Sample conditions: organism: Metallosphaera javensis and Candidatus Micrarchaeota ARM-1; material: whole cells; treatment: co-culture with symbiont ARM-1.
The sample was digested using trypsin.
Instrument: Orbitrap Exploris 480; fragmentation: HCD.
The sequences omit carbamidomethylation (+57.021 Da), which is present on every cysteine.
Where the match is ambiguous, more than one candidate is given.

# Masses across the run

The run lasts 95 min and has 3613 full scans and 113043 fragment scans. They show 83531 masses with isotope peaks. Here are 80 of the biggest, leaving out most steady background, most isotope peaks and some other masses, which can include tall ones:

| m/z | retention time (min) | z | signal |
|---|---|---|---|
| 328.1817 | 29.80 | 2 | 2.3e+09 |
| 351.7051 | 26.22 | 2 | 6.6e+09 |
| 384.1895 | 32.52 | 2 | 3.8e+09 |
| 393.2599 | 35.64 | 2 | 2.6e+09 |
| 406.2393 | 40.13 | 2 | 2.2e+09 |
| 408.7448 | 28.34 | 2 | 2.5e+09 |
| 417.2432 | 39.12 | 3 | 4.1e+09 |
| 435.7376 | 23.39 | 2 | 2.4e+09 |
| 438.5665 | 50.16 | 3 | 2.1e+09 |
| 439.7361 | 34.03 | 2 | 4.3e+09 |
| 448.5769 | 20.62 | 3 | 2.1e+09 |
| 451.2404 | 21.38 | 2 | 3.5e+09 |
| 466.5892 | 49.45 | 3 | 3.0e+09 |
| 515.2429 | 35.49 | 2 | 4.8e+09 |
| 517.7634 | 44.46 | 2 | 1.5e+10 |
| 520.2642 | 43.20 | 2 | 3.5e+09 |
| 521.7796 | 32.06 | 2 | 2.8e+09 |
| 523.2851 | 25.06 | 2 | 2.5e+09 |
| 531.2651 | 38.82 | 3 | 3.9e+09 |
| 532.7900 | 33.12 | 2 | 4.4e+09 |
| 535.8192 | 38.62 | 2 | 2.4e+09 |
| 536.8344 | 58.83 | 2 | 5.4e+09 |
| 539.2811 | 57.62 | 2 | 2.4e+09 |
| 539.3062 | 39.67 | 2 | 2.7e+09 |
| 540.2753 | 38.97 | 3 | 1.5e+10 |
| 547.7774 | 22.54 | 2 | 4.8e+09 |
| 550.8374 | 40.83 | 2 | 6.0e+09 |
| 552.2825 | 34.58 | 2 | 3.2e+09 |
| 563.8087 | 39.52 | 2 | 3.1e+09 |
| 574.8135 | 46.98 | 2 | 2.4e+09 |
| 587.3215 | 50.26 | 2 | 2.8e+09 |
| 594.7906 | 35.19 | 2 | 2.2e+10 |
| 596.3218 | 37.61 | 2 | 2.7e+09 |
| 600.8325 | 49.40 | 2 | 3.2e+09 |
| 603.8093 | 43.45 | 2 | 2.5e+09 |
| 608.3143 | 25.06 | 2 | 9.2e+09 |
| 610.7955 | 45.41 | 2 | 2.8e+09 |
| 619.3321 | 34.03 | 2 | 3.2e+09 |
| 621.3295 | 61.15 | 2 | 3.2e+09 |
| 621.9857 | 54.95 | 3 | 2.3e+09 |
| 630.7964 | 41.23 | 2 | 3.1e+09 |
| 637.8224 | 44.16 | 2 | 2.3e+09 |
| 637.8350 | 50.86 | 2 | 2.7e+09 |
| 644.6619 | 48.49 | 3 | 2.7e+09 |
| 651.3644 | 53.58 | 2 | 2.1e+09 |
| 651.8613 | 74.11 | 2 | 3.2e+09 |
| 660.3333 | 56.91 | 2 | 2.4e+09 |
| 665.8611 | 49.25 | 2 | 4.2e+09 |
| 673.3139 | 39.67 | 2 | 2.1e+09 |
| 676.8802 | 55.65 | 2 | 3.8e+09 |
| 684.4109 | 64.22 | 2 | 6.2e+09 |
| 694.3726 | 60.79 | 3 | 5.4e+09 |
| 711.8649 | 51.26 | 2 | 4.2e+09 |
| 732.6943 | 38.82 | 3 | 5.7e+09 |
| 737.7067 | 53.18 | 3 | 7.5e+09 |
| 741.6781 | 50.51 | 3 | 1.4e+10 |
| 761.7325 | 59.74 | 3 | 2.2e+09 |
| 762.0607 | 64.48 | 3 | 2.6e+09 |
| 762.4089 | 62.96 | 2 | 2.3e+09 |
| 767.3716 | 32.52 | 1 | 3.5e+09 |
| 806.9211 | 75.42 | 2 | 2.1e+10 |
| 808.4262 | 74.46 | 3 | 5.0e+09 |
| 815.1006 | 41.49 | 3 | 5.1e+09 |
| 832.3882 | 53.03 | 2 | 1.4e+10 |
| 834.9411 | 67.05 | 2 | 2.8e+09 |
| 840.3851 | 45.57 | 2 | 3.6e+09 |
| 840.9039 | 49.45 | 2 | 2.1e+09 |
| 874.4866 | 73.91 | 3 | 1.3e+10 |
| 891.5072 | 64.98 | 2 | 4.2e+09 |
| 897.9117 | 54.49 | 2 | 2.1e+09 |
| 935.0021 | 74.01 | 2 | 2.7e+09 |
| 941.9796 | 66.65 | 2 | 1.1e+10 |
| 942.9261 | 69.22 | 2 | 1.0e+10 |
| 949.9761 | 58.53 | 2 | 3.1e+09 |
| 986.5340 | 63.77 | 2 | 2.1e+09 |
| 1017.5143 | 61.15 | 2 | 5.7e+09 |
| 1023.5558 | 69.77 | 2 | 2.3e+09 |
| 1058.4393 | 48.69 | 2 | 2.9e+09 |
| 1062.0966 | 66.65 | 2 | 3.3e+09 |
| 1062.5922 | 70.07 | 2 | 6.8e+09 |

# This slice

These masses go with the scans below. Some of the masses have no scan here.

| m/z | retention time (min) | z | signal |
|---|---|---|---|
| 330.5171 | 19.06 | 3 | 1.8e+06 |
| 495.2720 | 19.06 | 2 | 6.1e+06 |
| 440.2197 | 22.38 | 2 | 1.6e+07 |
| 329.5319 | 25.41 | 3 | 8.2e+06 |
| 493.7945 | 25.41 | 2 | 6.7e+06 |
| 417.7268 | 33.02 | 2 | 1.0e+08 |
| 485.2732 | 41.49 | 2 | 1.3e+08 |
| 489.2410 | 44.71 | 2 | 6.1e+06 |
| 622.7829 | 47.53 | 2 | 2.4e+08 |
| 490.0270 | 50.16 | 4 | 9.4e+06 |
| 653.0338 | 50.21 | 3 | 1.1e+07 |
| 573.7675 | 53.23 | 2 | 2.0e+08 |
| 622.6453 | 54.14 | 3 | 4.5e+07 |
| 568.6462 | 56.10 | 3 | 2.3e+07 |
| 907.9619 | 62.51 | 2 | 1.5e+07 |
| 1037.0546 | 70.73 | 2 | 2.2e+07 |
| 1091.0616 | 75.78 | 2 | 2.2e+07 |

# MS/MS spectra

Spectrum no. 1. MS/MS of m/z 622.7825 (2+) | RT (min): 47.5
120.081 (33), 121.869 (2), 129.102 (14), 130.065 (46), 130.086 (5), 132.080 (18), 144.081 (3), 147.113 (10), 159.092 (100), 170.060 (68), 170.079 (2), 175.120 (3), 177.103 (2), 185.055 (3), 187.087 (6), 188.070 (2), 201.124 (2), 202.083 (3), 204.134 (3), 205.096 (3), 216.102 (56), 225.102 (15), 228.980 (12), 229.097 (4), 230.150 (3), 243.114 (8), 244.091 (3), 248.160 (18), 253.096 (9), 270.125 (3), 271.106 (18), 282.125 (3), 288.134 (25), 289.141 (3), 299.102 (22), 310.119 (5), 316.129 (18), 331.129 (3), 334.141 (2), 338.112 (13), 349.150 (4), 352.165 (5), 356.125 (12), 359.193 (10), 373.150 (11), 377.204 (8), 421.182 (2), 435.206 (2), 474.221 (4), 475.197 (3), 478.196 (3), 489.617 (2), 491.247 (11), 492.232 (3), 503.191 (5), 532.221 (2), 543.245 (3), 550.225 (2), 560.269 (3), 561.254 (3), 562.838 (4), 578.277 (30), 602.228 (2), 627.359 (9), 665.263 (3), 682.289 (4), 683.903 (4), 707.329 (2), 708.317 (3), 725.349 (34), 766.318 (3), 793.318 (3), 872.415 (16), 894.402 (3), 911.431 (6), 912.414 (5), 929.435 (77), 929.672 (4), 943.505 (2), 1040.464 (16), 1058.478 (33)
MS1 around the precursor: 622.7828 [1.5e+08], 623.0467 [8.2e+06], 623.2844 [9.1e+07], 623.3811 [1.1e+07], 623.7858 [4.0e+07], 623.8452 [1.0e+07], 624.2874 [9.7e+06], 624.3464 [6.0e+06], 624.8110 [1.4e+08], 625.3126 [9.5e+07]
Proposed peptides:
* WEGFFSNETK (near certain)
Matched peaks:
120.081: Imm-F
129.102: y1-H2O
130.086: y1-NH3
147.113: y1
159.092: Imm-W
177.103: internal GF-CO
202.083: internal SN
205.096: internal GF
230.150: y2-H2O
244.091: internal NE
248.160: y2
288.134: a2
316.129: b2
334.141: internal EGF
349.150: internal FSN
352.165: internal GFF
359.193: y3-H2O
373.150: b3
377.204: y3
474.221: y4-NH3
478.196: internal FSNE
491.247: y4
560.269: y5-H2O
561.254: y5-NH3
578.277: y5
707.329: y6-H2O
708.317: y6-NH3
725.349: y6
872.415: y7
911.431: y8-H2O
912.414: y8-NH3
929.435: y8
1040.464: y9-H2O
1058.478: y9

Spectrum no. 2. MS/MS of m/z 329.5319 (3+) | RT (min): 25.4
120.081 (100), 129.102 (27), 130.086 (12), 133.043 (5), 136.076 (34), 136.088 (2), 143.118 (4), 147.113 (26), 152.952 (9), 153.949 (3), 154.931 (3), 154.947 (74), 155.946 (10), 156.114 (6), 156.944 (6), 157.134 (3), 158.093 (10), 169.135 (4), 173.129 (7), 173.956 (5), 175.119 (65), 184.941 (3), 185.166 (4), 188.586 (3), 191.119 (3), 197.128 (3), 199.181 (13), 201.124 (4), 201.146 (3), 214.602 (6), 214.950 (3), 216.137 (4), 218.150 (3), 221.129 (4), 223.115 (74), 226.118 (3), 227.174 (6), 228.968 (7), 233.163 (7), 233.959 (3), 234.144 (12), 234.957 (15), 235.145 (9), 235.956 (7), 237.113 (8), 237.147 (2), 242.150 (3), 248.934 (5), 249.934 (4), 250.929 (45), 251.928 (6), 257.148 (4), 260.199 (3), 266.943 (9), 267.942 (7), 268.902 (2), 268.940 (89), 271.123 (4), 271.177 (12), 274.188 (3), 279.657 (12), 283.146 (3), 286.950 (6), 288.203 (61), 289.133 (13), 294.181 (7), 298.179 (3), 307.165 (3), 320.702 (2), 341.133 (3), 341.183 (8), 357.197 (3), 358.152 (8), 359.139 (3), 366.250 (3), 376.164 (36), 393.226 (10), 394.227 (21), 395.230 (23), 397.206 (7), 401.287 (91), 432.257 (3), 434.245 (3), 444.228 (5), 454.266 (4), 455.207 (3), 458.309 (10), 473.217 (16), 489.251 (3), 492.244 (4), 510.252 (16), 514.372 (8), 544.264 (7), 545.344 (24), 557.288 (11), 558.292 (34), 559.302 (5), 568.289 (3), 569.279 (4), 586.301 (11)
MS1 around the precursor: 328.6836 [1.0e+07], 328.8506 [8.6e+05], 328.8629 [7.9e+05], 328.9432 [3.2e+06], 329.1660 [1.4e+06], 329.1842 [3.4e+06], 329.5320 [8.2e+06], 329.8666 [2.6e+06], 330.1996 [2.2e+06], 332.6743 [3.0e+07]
Proposed peptides:
* CKSPLILR (near certain)
Matched peaks:
133.043: a1
158.093: y1-NH3
175.119: y1
188.586: b3^2
201.146: y3^2
237.113: b4^2
271.123: b2-H2O
271.177: y2-NH3
288.203: y2
289.133: b2
358.152: b3-H2O
359.139: b3-NH3
376.164: b3
401.287: y3
455.207: b4-H2O
473.217: b4
514.372: y4
568.289: b5-H2O
569.279: b5-NH3
586.301: b5

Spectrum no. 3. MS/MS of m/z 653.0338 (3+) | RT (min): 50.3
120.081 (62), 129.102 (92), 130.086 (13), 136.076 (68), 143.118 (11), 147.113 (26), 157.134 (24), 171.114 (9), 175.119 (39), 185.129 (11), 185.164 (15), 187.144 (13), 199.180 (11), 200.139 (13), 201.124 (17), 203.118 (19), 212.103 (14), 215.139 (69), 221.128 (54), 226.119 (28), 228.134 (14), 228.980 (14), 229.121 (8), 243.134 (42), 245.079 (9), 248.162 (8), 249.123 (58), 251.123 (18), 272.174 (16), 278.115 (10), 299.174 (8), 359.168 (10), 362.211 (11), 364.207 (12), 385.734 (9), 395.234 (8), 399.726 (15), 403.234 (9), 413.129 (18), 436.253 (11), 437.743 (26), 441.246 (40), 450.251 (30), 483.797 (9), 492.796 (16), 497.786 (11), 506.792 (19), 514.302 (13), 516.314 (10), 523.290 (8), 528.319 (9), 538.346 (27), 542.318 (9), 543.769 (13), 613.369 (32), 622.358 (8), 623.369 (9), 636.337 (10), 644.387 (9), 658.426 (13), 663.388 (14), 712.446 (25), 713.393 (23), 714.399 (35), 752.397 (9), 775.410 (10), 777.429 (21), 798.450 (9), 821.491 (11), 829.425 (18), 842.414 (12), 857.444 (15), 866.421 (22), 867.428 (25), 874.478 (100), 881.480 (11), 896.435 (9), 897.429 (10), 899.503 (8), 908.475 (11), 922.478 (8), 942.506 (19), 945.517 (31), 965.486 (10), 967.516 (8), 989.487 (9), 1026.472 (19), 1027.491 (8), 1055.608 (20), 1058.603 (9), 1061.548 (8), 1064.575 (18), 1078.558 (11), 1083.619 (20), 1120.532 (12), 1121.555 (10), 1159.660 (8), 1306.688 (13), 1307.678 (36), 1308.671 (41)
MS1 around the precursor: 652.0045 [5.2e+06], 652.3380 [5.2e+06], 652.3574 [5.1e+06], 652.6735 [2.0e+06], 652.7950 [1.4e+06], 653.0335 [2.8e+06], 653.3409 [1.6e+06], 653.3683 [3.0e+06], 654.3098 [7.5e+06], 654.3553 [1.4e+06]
Proposed peptides: no peptide assigned

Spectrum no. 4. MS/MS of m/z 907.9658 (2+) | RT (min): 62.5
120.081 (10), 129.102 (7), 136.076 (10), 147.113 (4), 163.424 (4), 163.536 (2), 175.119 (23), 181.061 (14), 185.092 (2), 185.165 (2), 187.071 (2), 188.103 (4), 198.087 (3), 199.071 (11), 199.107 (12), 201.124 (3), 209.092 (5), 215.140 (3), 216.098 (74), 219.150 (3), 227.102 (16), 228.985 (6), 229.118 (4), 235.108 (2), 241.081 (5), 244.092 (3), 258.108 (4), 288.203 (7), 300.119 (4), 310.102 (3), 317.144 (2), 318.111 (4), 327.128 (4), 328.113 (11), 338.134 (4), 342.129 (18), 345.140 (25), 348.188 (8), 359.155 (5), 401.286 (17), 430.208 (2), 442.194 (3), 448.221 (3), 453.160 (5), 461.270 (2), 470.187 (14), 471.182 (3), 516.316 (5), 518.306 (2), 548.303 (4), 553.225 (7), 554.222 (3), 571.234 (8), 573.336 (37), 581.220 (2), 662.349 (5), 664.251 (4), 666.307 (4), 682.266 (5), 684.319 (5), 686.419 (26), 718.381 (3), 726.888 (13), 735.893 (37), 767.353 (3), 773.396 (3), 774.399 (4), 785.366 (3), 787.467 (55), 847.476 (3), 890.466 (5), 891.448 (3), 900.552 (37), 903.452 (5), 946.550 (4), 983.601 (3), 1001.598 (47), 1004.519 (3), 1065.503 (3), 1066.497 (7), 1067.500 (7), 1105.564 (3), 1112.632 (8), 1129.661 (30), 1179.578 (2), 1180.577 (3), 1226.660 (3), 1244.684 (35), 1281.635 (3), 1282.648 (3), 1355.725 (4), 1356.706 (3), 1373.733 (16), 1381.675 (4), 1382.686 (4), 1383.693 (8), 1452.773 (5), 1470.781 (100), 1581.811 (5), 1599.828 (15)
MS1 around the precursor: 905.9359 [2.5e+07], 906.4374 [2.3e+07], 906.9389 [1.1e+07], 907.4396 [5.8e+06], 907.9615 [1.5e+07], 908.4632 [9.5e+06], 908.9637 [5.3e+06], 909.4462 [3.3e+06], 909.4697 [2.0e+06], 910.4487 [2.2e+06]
Proposed peptides: not identified

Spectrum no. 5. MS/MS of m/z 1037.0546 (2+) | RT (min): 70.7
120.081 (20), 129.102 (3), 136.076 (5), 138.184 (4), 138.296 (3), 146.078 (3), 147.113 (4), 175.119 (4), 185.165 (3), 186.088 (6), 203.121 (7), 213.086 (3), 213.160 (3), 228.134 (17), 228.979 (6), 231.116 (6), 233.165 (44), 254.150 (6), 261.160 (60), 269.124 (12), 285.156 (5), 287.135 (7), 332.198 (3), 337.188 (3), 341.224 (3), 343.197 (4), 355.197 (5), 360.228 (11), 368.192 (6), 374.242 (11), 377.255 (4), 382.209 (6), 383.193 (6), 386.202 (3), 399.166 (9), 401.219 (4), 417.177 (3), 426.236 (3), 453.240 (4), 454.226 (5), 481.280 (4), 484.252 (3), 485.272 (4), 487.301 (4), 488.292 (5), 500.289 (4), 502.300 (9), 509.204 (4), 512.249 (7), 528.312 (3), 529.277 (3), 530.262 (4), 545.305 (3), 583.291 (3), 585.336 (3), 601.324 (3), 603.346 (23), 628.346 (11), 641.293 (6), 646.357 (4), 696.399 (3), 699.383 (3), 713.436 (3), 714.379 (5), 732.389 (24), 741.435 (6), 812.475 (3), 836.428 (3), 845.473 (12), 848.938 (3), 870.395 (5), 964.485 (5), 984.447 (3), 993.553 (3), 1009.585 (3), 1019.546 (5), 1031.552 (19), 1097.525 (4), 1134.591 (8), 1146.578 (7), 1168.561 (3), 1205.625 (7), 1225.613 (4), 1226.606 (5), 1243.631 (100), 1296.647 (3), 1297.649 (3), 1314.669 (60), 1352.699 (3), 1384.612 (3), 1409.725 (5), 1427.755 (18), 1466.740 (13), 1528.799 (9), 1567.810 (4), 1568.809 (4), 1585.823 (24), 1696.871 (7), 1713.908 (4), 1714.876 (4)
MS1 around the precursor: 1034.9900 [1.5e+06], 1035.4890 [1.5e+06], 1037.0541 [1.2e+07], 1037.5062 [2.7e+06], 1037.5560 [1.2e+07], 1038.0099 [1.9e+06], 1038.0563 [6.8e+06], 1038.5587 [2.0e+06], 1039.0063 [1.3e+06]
Proposed peptides:
* FLVQGTIAPDWIETQGGIK (near certain)
Matched peaks:
120.081: Imm-F
129.102: y1-H2O
147.113: y1
185.165: internal LV-CO
186.088: internal QG
213.086: internal PD
213.160: internal LV
228.134: internal VQ
233.165: a2
261.160: b2
269.124: internal QGT-H2O
285.156: internal VQG
287.135: internal QGT
343.197: internal GTIA
360.228: b3
374.242: y4
386.202: internal VQGT
399.166: internal PDW
485.272: y5-NH3
488.292: b4
502.300: y5
512.249: internal PDWI
530.262: internal WIET
545.305: b5
585.336: y6-H2O
603.346: y6
628.346: b6-H2O
641.293: internal PDWIE
646.357: b6
714.379: y13^2
732.389: y7
741.435: b7-H2O
845.473: y8
848.938: y16-NH3^2
1031.552: y9
1146.578: y10
1225.613: y11-H2O
1226.606: y11-NH3
1243.631: y11
1296.647: y12-H2O
1297.649: y12-NH3
1314.669: y12
1427.755: y13
1528.799: y14
1567.810: y15-H2O
1568.809: y15-NH3
1585.823: y15
Likely interfering peptide: MVYDVGGFAGIQAYDLAQR (2+, m/z 1037.51): y1 175.119, b2 231.116, y4 487.301, b4 509.204, y7 836.428, y8 964.485, y10 1134.591, y11 1205.625, y12 1352.699, y13 1409.725, y14 1466.740

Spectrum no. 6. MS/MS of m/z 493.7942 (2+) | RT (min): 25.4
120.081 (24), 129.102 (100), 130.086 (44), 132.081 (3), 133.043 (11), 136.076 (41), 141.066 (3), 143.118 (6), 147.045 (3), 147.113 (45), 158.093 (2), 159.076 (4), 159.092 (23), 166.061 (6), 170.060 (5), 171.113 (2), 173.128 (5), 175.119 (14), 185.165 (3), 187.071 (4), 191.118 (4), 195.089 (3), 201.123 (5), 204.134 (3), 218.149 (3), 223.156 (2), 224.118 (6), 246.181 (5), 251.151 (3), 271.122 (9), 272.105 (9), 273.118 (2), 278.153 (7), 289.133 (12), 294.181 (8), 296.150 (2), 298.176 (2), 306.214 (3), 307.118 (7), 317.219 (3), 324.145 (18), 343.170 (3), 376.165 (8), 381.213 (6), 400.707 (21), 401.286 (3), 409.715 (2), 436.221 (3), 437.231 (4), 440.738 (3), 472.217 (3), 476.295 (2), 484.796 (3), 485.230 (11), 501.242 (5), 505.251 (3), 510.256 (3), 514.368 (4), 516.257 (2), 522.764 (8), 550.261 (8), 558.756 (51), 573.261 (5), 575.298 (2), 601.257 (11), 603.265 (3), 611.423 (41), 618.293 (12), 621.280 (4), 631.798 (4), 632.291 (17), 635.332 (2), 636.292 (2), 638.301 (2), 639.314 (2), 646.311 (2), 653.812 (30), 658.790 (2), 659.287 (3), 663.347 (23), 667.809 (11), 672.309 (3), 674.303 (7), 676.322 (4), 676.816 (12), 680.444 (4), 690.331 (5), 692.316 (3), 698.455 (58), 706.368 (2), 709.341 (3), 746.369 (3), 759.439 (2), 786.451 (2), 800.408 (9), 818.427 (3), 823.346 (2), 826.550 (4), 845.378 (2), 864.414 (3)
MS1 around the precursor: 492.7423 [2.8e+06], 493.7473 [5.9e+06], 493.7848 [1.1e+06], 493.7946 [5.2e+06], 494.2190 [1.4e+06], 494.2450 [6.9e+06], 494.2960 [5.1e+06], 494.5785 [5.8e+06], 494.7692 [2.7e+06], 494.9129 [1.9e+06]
Same neutral mass as scan 2, at another charge and at about the same time. The peaks in common include that scan's b2, b3, y1, y3 and y4.
Proposed peptides:
* CKSPLILR (near certain)
Matched peaks:
133.043: a1
158.093: y1-NH3
175.119: y1
271.122: b2-H2O
272.105: b2-NH3
289.133: b2
306.214: y5^2
376.165: b3
401.286: y3
514.368: y4
611.423: y5
680.444: y6-H2O
698.455: y6
826.550: y7

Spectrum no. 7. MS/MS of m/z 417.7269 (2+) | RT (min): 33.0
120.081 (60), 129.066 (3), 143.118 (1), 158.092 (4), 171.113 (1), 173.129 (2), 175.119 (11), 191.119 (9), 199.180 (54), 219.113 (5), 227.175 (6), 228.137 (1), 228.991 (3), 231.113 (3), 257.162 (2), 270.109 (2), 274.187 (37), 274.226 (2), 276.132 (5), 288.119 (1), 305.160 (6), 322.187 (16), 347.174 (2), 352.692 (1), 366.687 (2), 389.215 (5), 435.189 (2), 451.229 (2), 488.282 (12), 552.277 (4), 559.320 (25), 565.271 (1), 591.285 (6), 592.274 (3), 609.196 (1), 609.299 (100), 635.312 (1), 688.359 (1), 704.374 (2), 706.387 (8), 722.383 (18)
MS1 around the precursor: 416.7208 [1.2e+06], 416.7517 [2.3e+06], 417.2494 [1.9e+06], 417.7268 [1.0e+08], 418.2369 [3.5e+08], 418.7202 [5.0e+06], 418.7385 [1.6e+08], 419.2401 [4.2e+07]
Proposed peptides:
* GAFAVDVR (near certain)
Matched peaks:
120.081: Imm-F
129.066: b2
143.118: internal AV-CO
158.092: y1-NH3
171.113: internal AV
175.119: y1
191.119: internal AF-CO
219.113: internal AF
257.162: y2-NH3
274.187: y2
276.132: b3
347.174: b4
389.215: y3
488.282: y4
559.320: y5
706.387: y6

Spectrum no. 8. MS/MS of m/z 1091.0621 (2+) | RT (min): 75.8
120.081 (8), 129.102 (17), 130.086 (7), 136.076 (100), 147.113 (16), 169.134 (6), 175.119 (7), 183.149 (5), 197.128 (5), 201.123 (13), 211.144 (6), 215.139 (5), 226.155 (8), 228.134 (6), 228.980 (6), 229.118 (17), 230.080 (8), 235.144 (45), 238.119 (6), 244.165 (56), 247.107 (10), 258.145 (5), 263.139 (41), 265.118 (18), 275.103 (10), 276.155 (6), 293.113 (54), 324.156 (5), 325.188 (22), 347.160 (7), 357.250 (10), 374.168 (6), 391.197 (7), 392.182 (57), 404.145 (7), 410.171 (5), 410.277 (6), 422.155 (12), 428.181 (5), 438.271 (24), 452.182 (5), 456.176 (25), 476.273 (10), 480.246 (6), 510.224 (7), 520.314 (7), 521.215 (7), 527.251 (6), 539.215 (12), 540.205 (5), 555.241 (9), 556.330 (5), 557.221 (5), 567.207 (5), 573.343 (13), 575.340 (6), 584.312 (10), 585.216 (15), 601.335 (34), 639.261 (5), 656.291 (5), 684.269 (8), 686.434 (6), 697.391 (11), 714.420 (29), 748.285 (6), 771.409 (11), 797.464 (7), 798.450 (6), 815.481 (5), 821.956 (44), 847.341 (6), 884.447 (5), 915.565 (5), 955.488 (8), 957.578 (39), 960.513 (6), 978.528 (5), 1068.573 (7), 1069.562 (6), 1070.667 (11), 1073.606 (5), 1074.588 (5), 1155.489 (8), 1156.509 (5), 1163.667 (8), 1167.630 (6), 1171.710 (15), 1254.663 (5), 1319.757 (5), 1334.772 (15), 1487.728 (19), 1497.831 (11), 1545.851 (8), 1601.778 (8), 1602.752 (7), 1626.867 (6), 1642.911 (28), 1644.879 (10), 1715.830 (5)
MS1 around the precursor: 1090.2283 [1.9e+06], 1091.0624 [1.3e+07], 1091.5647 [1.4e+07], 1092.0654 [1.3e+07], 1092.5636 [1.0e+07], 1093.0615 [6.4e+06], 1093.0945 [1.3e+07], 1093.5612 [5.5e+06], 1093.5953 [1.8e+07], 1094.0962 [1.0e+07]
Proposed peptides:
* VYEYEYYTLPLNLYIPK (near certain)
Matched peaks:
129.102: y1-H2O
130.086: y1-NH3
136.076: Imm-Y
147.113: y1
226.155: y2-H2O
235.144: a2
244.165: y2
263.139: b2
325.188: internal PLN
357.250: y3
374.168: b3-H2O
391.197: internal NLY
392.182: b3
404.145: internal EYE-H2O
410.171: internal YYT-H2O
422.155: internal EYE
428.181: internal YYT
438.271: internal LPLN
456.176: internal YEY
520.314: y4
527.251: a4
555.241: b4
557.221: internal EYYT
585.216: internal YEYE
601.335: internal PLNLY
714.420: internal PLNLYI
957.578: y8
1070.667: y9
1171.710: y10
1334.772: y11
1497.831: y12
1626.867: y13

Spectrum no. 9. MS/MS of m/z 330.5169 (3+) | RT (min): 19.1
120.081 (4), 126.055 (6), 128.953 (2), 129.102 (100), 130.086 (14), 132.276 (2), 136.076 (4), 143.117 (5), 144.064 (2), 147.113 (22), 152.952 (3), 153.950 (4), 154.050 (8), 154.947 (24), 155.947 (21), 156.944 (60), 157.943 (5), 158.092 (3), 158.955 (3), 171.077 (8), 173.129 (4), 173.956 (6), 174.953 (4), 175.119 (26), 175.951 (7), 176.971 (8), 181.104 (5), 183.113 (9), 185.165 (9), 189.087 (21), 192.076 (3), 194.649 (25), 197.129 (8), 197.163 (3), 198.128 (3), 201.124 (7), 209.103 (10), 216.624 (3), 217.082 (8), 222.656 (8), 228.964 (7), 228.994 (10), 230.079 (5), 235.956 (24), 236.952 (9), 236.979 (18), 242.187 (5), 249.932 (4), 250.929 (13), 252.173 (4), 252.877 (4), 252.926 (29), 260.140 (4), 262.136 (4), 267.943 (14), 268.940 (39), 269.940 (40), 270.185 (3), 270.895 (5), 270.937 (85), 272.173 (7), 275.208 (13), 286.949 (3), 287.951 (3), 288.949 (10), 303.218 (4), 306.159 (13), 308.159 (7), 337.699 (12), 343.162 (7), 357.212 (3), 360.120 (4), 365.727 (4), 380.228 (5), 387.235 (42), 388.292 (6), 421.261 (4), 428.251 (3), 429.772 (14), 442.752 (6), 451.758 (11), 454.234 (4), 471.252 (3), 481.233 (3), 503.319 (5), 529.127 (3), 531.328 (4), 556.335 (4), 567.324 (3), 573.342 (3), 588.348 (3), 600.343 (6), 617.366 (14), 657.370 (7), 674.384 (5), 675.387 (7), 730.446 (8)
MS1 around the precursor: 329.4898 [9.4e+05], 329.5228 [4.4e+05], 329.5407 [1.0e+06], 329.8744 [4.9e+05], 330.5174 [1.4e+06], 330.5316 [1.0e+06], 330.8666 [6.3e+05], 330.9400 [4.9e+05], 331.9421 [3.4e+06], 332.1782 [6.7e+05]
Proposed peptides:
* SEVTELRR (very likely)
Matched peaks:
158.092: y1-NH3
175.119: y1
189.087: a2
217.082: b2
222.656: y3^2
337.699: y5^2
387.235: y6^2
442.752: y7-H2O^2
451.758: y7^2
573.342: y4
657.370: y5-NH3
674.384: y5

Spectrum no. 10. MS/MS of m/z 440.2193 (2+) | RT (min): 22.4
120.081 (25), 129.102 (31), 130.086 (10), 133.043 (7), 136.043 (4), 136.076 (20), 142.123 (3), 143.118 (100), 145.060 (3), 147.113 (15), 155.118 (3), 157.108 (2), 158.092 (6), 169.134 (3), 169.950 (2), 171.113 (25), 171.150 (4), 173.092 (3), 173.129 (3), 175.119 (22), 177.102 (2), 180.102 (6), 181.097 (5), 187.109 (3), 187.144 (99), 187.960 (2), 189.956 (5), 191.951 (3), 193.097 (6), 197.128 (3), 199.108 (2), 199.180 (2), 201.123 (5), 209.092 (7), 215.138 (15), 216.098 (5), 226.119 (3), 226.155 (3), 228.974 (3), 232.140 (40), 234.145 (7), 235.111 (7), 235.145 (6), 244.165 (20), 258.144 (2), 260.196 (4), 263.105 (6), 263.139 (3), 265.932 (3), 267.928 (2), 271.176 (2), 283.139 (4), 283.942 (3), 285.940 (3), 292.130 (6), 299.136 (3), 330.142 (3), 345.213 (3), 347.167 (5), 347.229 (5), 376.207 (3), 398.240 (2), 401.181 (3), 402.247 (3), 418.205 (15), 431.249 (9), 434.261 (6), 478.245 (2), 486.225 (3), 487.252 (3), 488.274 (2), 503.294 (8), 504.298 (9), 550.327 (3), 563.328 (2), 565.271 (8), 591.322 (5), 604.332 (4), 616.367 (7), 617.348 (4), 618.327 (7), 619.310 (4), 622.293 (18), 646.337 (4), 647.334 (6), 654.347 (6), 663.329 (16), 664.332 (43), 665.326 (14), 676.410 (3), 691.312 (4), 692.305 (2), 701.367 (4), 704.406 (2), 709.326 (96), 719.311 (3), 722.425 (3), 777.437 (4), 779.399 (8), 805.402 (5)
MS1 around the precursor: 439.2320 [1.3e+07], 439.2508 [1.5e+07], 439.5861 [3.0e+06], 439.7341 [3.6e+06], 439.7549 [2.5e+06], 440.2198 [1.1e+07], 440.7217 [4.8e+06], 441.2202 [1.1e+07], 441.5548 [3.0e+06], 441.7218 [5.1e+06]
Proposed peptides:
* AVSGFADGR (near certain)
Matched peaks:
120.081: Imm-F
143.118: a2
157.108: y1-H2O
158.092: y1-NH3
171.113: b2
175.119: y1
232.140: y2
258.144: b3
283.139: y5^2
292.130: internal SGF
330.142: y3-NH3
347.167: y3
401.181: y4-NH3
418.205: y4
565.271: y5
622.293: y6
691.312: y7-H2O
692.305: y7-NH3
709.326: y7

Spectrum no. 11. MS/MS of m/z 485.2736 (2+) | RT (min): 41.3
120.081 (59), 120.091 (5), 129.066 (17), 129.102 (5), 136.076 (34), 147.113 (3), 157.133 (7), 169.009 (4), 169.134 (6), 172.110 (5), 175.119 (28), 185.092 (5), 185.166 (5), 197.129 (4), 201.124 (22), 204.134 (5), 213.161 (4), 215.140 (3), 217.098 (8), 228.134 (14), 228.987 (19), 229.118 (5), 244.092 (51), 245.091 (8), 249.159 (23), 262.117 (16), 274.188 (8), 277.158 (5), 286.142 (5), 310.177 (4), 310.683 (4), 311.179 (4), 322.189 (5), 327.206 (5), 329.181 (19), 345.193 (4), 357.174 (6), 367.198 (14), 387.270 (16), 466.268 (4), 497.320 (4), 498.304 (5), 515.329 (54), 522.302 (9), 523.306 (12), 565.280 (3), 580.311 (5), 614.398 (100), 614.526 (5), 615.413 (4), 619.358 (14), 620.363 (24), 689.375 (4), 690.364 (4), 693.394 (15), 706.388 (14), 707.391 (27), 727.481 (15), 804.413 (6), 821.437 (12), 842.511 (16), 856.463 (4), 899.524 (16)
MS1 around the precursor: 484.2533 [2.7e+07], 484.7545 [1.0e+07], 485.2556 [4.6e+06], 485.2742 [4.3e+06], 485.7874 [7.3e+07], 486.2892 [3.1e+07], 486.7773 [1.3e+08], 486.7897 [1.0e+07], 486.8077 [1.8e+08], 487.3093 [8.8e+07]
Proposed peptides:
* LYLNVYGK (very likely)
Matched peaks:
129.102: y1-H2O
136.076: Imm-Y
147.113: y1
204.134: y2
249.159: a2
277.158: b2
367.198: y3
466.268: y4
580.311: y5
693.394: y6
856.463: y7

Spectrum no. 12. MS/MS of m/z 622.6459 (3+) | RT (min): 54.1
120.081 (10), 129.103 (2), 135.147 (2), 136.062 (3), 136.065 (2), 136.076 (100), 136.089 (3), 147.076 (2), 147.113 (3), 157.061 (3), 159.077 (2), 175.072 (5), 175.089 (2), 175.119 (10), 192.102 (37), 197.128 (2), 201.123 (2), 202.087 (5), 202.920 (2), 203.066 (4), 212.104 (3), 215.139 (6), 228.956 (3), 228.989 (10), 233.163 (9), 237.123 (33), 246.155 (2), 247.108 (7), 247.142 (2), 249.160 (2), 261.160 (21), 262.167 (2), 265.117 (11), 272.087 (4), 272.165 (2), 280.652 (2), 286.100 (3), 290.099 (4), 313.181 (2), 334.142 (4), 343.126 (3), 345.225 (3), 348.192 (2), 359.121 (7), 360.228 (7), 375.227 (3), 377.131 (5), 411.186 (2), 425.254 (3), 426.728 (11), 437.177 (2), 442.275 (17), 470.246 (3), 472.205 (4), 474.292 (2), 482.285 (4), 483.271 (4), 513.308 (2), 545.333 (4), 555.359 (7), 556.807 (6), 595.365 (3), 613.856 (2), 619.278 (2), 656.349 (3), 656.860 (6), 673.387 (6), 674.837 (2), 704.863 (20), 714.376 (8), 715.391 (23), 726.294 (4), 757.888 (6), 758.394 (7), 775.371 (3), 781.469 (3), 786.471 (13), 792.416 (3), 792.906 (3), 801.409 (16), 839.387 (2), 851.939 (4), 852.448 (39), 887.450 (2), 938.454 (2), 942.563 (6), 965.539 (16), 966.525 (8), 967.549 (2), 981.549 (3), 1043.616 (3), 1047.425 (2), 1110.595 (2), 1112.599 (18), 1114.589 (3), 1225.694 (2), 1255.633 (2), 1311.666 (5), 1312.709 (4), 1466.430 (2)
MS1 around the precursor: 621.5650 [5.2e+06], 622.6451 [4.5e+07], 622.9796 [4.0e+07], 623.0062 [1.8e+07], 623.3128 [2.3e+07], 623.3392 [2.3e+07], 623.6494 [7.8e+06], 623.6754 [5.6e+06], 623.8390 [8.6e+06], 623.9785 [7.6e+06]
Proposed peptides:
* YTSSDSIFLHCLPAVR (near certain)
Matched peaks:
120.081: Imm-F
136.076: Imm-Y
147.076: internal SS-CO
157.061: internal SS-H2O
175.072: internal SS
175.119: y1
201.123: internal SI
203.066: internal SD
233.163: internal IF-CO
237.123: a2
247.108: b2-H2O
261.160: internal IF
265.117: b2
272.087: internal SSD-H2O
290.099: internal SSD
334.142: b3-H2O
345.225: y3
348.192: internal SIF
377.131: internal SSDS
425.254: y4-NH3
426.728: y7^2
442.275: y4
483.271: y8^2
555.359: y5
556.807: y9^2
656.860: y11^2
714.376: y12^2
715.391: y6
757.888: y13^2
758.394: y13^2+i
792.416: y14-H2O^2
792.906: y14-NH3^2
801.409: y14^2
851.939: y15^2
852.448: y7
965.539: y8
1112.599: y9
1225.694: y10
1312.709: y11

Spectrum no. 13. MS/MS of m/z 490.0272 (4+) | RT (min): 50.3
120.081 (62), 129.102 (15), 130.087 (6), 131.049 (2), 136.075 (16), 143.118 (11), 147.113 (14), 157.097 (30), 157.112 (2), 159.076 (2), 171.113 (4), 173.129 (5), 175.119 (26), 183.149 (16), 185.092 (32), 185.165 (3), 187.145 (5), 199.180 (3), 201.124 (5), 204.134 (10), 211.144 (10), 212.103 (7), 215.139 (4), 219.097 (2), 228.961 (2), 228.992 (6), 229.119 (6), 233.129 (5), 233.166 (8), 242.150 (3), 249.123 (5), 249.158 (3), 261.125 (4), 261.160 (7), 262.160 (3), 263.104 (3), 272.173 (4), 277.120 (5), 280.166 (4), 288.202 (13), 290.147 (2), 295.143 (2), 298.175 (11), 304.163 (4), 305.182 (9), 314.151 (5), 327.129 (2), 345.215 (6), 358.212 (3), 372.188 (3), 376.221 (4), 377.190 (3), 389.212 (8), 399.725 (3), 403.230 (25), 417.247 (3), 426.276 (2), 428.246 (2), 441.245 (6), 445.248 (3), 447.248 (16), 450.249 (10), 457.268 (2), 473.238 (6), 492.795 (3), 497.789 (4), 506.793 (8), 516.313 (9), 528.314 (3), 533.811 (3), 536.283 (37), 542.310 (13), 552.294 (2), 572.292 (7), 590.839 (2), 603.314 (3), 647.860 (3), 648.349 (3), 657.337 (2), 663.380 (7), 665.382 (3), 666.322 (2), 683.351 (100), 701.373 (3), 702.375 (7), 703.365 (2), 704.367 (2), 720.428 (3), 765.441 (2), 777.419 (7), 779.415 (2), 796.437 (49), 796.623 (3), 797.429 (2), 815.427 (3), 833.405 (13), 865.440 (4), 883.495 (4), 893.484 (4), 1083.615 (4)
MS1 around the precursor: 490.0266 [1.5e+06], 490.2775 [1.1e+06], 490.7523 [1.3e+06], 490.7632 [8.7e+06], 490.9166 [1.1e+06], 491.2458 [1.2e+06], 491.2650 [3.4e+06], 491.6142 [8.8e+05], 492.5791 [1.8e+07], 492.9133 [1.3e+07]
Proposed peptides: unassigned

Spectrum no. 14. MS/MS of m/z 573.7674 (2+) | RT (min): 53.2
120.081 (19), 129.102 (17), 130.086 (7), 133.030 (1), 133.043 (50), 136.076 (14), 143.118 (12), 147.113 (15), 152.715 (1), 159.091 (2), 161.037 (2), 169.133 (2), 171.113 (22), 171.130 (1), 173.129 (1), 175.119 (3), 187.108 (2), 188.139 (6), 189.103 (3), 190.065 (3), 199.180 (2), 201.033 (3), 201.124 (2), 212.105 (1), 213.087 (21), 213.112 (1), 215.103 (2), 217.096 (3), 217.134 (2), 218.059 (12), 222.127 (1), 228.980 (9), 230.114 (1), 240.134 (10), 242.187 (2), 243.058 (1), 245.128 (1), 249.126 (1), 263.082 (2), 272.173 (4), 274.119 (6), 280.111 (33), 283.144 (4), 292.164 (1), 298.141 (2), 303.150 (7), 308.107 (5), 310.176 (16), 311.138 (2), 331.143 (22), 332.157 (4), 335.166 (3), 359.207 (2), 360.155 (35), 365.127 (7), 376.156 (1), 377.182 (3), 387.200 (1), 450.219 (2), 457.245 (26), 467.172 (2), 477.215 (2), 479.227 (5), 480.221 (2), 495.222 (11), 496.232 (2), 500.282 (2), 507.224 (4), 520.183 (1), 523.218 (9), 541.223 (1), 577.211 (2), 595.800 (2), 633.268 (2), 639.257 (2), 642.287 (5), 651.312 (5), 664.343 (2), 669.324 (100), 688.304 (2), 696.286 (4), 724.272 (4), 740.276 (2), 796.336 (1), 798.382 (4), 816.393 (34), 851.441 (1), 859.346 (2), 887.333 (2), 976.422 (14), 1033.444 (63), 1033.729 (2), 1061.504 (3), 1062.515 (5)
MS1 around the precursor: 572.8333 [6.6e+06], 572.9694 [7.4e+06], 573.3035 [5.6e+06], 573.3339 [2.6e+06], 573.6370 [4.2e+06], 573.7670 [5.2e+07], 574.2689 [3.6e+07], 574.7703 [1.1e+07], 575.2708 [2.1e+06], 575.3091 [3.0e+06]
Proposed peptides:
* IGCFPDFYK (near certain)
Matched peaks:
120.081: Imm-F
129.102: y1-H2O
130.086: y1-NH3
133.043: Imm-C(cam)
136.076: Imm-Y
143.118: a2
147.113: y1
171.113: b2
190.065: internal GC-CO
213.087: internal PD
217.134: internal FP-CO
218.059: internal GC
245.128: internal FP
280.111: internal CF-CO
283.144: internal FY-CO
292.164: y2-H2O
303.150: a3
308.107: internal CF
310.176: y2
311.138: internal FY
331.143: b3
335.166: y5^2
360.155: internal FPD
365.127: internal GCF
457.245: y3
507.224: internal FPDF
520.183: internal CFPD
523.218: internal PDFY
651.312: y5-H2O
669.324: y5
798.382: y6-H2O
816.393: y6
976.422: y7
1033.444: y8

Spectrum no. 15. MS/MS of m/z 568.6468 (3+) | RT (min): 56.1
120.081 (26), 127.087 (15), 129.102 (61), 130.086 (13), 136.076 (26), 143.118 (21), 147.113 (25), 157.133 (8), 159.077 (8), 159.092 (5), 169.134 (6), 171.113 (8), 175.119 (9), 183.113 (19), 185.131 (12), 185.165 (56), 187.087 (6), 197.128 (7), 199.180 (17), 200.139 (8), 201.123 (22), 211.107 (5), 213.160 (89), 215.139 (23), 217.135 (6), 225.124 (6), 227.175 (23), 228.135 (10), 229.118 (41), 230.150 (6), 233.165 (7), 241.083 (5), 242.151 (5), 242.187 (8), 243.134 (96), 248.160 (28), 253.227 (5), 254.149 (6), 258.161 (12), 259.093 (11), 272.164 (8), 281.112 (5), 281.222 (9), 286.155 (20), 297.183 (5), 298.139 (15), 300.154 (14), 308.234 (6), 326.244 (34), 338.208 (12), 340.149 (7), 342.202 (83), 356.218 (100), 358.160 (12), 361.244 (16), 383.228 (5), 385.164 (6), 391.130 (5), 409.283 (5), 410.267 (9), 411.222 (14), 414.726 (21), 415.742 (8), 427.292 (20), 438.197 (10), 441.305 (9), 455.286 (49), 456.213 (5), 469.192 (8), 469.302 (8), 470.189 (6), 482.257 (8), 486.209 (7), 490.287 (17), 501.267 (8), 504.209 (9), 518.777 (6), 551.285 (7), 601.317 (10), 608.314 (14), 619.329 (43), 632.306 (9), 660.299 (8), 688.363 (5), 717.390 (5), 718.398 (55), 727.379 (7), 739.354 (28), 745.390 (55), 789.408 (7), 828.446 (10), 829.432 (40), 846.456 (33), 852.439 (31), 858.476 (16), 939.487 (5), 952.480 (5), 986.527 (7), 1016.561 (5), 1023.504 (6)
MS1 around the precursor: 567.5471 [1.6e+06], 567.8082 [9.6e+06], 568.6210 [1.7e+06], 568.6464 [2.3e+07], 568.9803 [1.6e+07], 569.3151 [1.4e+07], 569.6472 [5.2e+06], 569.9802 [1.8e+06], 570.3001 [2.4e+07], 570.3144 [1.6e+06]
Proposed peptides:
* LKLDSMGIQVEQ[Deamidated]LTK (near certain)
Matched peaks:
129.102: y1-H2O
130.086: y1-NH3
147.113: y1
169.134: b3-H2O^2
230.150: y2-H2O
242.187: b2
248.160: y2
340.149: internal VEQ[Deamidated]-H2O
358.160: internal VEQ[Deamidated]
361.244: y3
391.130: internal DSMG
414.726: y7-H2O^2
490.287: y4
601.317: y5-H2O
619.329: y5
688.363: b6
718.398: y6
727.379: b7-H2O
745.390: b7
828.446: y7-H2O
829.432: y7-NH3
846.456: y7
858.476: b8
986.527: b9
1016.561: y9

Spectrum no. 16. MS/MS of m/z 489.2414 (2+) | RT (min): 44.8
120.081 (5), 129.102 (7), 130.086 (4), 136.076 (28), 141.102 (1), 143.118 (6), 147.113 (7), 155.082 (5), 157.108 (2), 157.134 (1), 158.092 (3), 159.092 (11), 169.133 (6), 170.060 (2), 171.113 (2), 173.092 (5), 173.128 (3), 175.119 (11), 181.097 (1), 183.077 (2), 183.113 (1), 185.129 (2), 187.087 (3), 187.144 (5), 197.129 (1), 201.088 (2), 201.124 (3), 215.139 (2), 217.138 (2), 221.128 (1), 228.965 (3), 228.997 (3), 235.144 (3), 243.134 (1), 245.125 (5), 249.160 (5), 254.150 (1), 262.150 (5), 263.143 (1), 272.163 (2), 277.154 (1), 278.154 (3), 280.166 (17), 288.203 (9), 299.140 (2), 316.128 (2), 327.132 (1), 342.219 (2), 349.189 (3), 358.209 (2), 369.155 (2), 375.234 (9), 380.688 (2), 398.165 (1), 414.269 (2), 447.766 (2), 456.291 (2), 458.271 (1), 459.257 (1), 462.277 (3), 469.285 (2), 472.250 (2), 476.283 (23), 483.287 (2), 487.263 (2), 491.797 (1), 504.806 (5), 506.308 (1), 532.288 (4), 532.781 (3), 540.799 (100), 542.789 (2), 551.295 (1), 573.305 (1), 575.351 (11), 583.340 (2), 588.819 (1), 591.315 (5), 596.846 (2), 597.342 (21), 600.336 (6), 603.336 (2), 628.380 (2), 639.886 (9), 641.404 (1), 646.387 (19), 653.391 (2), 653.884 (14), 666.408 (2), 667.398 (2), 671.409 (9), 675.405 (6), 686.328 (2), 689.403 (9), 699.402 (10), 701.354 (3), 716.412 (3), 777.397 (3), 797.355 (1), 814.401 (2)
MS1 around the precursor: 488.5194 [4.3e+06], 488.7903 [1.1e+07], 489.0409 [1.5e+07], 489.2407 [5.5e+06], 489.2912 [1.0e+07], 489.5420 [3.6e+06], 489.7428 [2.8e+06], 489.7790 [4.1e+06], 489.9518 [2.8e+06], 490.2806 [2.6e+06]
Proposed peptides:
* EAWELAMK (very likely)
Matched peaks:
129.102: y1-H2O
130.086: y1-NH3
147.113: y1
159.092: Imm-W
173.092: a2
183.077: b2-H2O
201.088: b2
278.154: y2
349.189: y3
369.155: b3-H2O
380.688: y6-NH3^2
462.277: y4
573.305: y5-H2O
591.315: y5
777.397: y6

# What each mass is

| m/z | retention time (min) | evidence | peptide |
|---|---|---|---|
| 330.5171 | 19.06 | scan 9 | SEVTELRR |
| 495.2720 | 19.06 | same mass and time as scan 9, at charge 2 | SEVTELRR |
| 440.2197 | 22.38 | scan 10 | AVSGFADGR |
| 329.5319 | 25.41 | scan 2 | CKSPLILR |
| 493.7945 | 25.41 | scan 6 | CKSPLILR |
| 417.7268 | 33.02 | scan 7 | GAFAVDVR |
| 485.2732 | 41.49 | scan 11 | LYLNVYGK |
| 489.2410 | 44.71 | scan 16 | EAWELAMK |
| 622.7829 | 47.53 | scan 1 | WEGFFSNETK |
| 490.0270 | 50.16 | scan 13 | unlabelled |
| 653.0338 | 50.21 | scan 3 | unlabelled |
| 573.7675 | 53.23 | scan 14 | IGCFPDFYK |
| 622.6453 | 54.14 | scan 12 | YTSSDSIFLHCLPAVR |
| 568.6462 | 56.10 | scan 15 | LKLDSMGIQVEQ[Deamidated]LTK |
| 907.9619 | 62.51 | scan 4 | unlabelled |
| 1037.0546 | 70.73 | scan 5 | FLVQGTIAPDWIETQGGIK |
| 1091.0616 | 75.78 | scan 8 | VYEYEYYTLPLNLYIPK |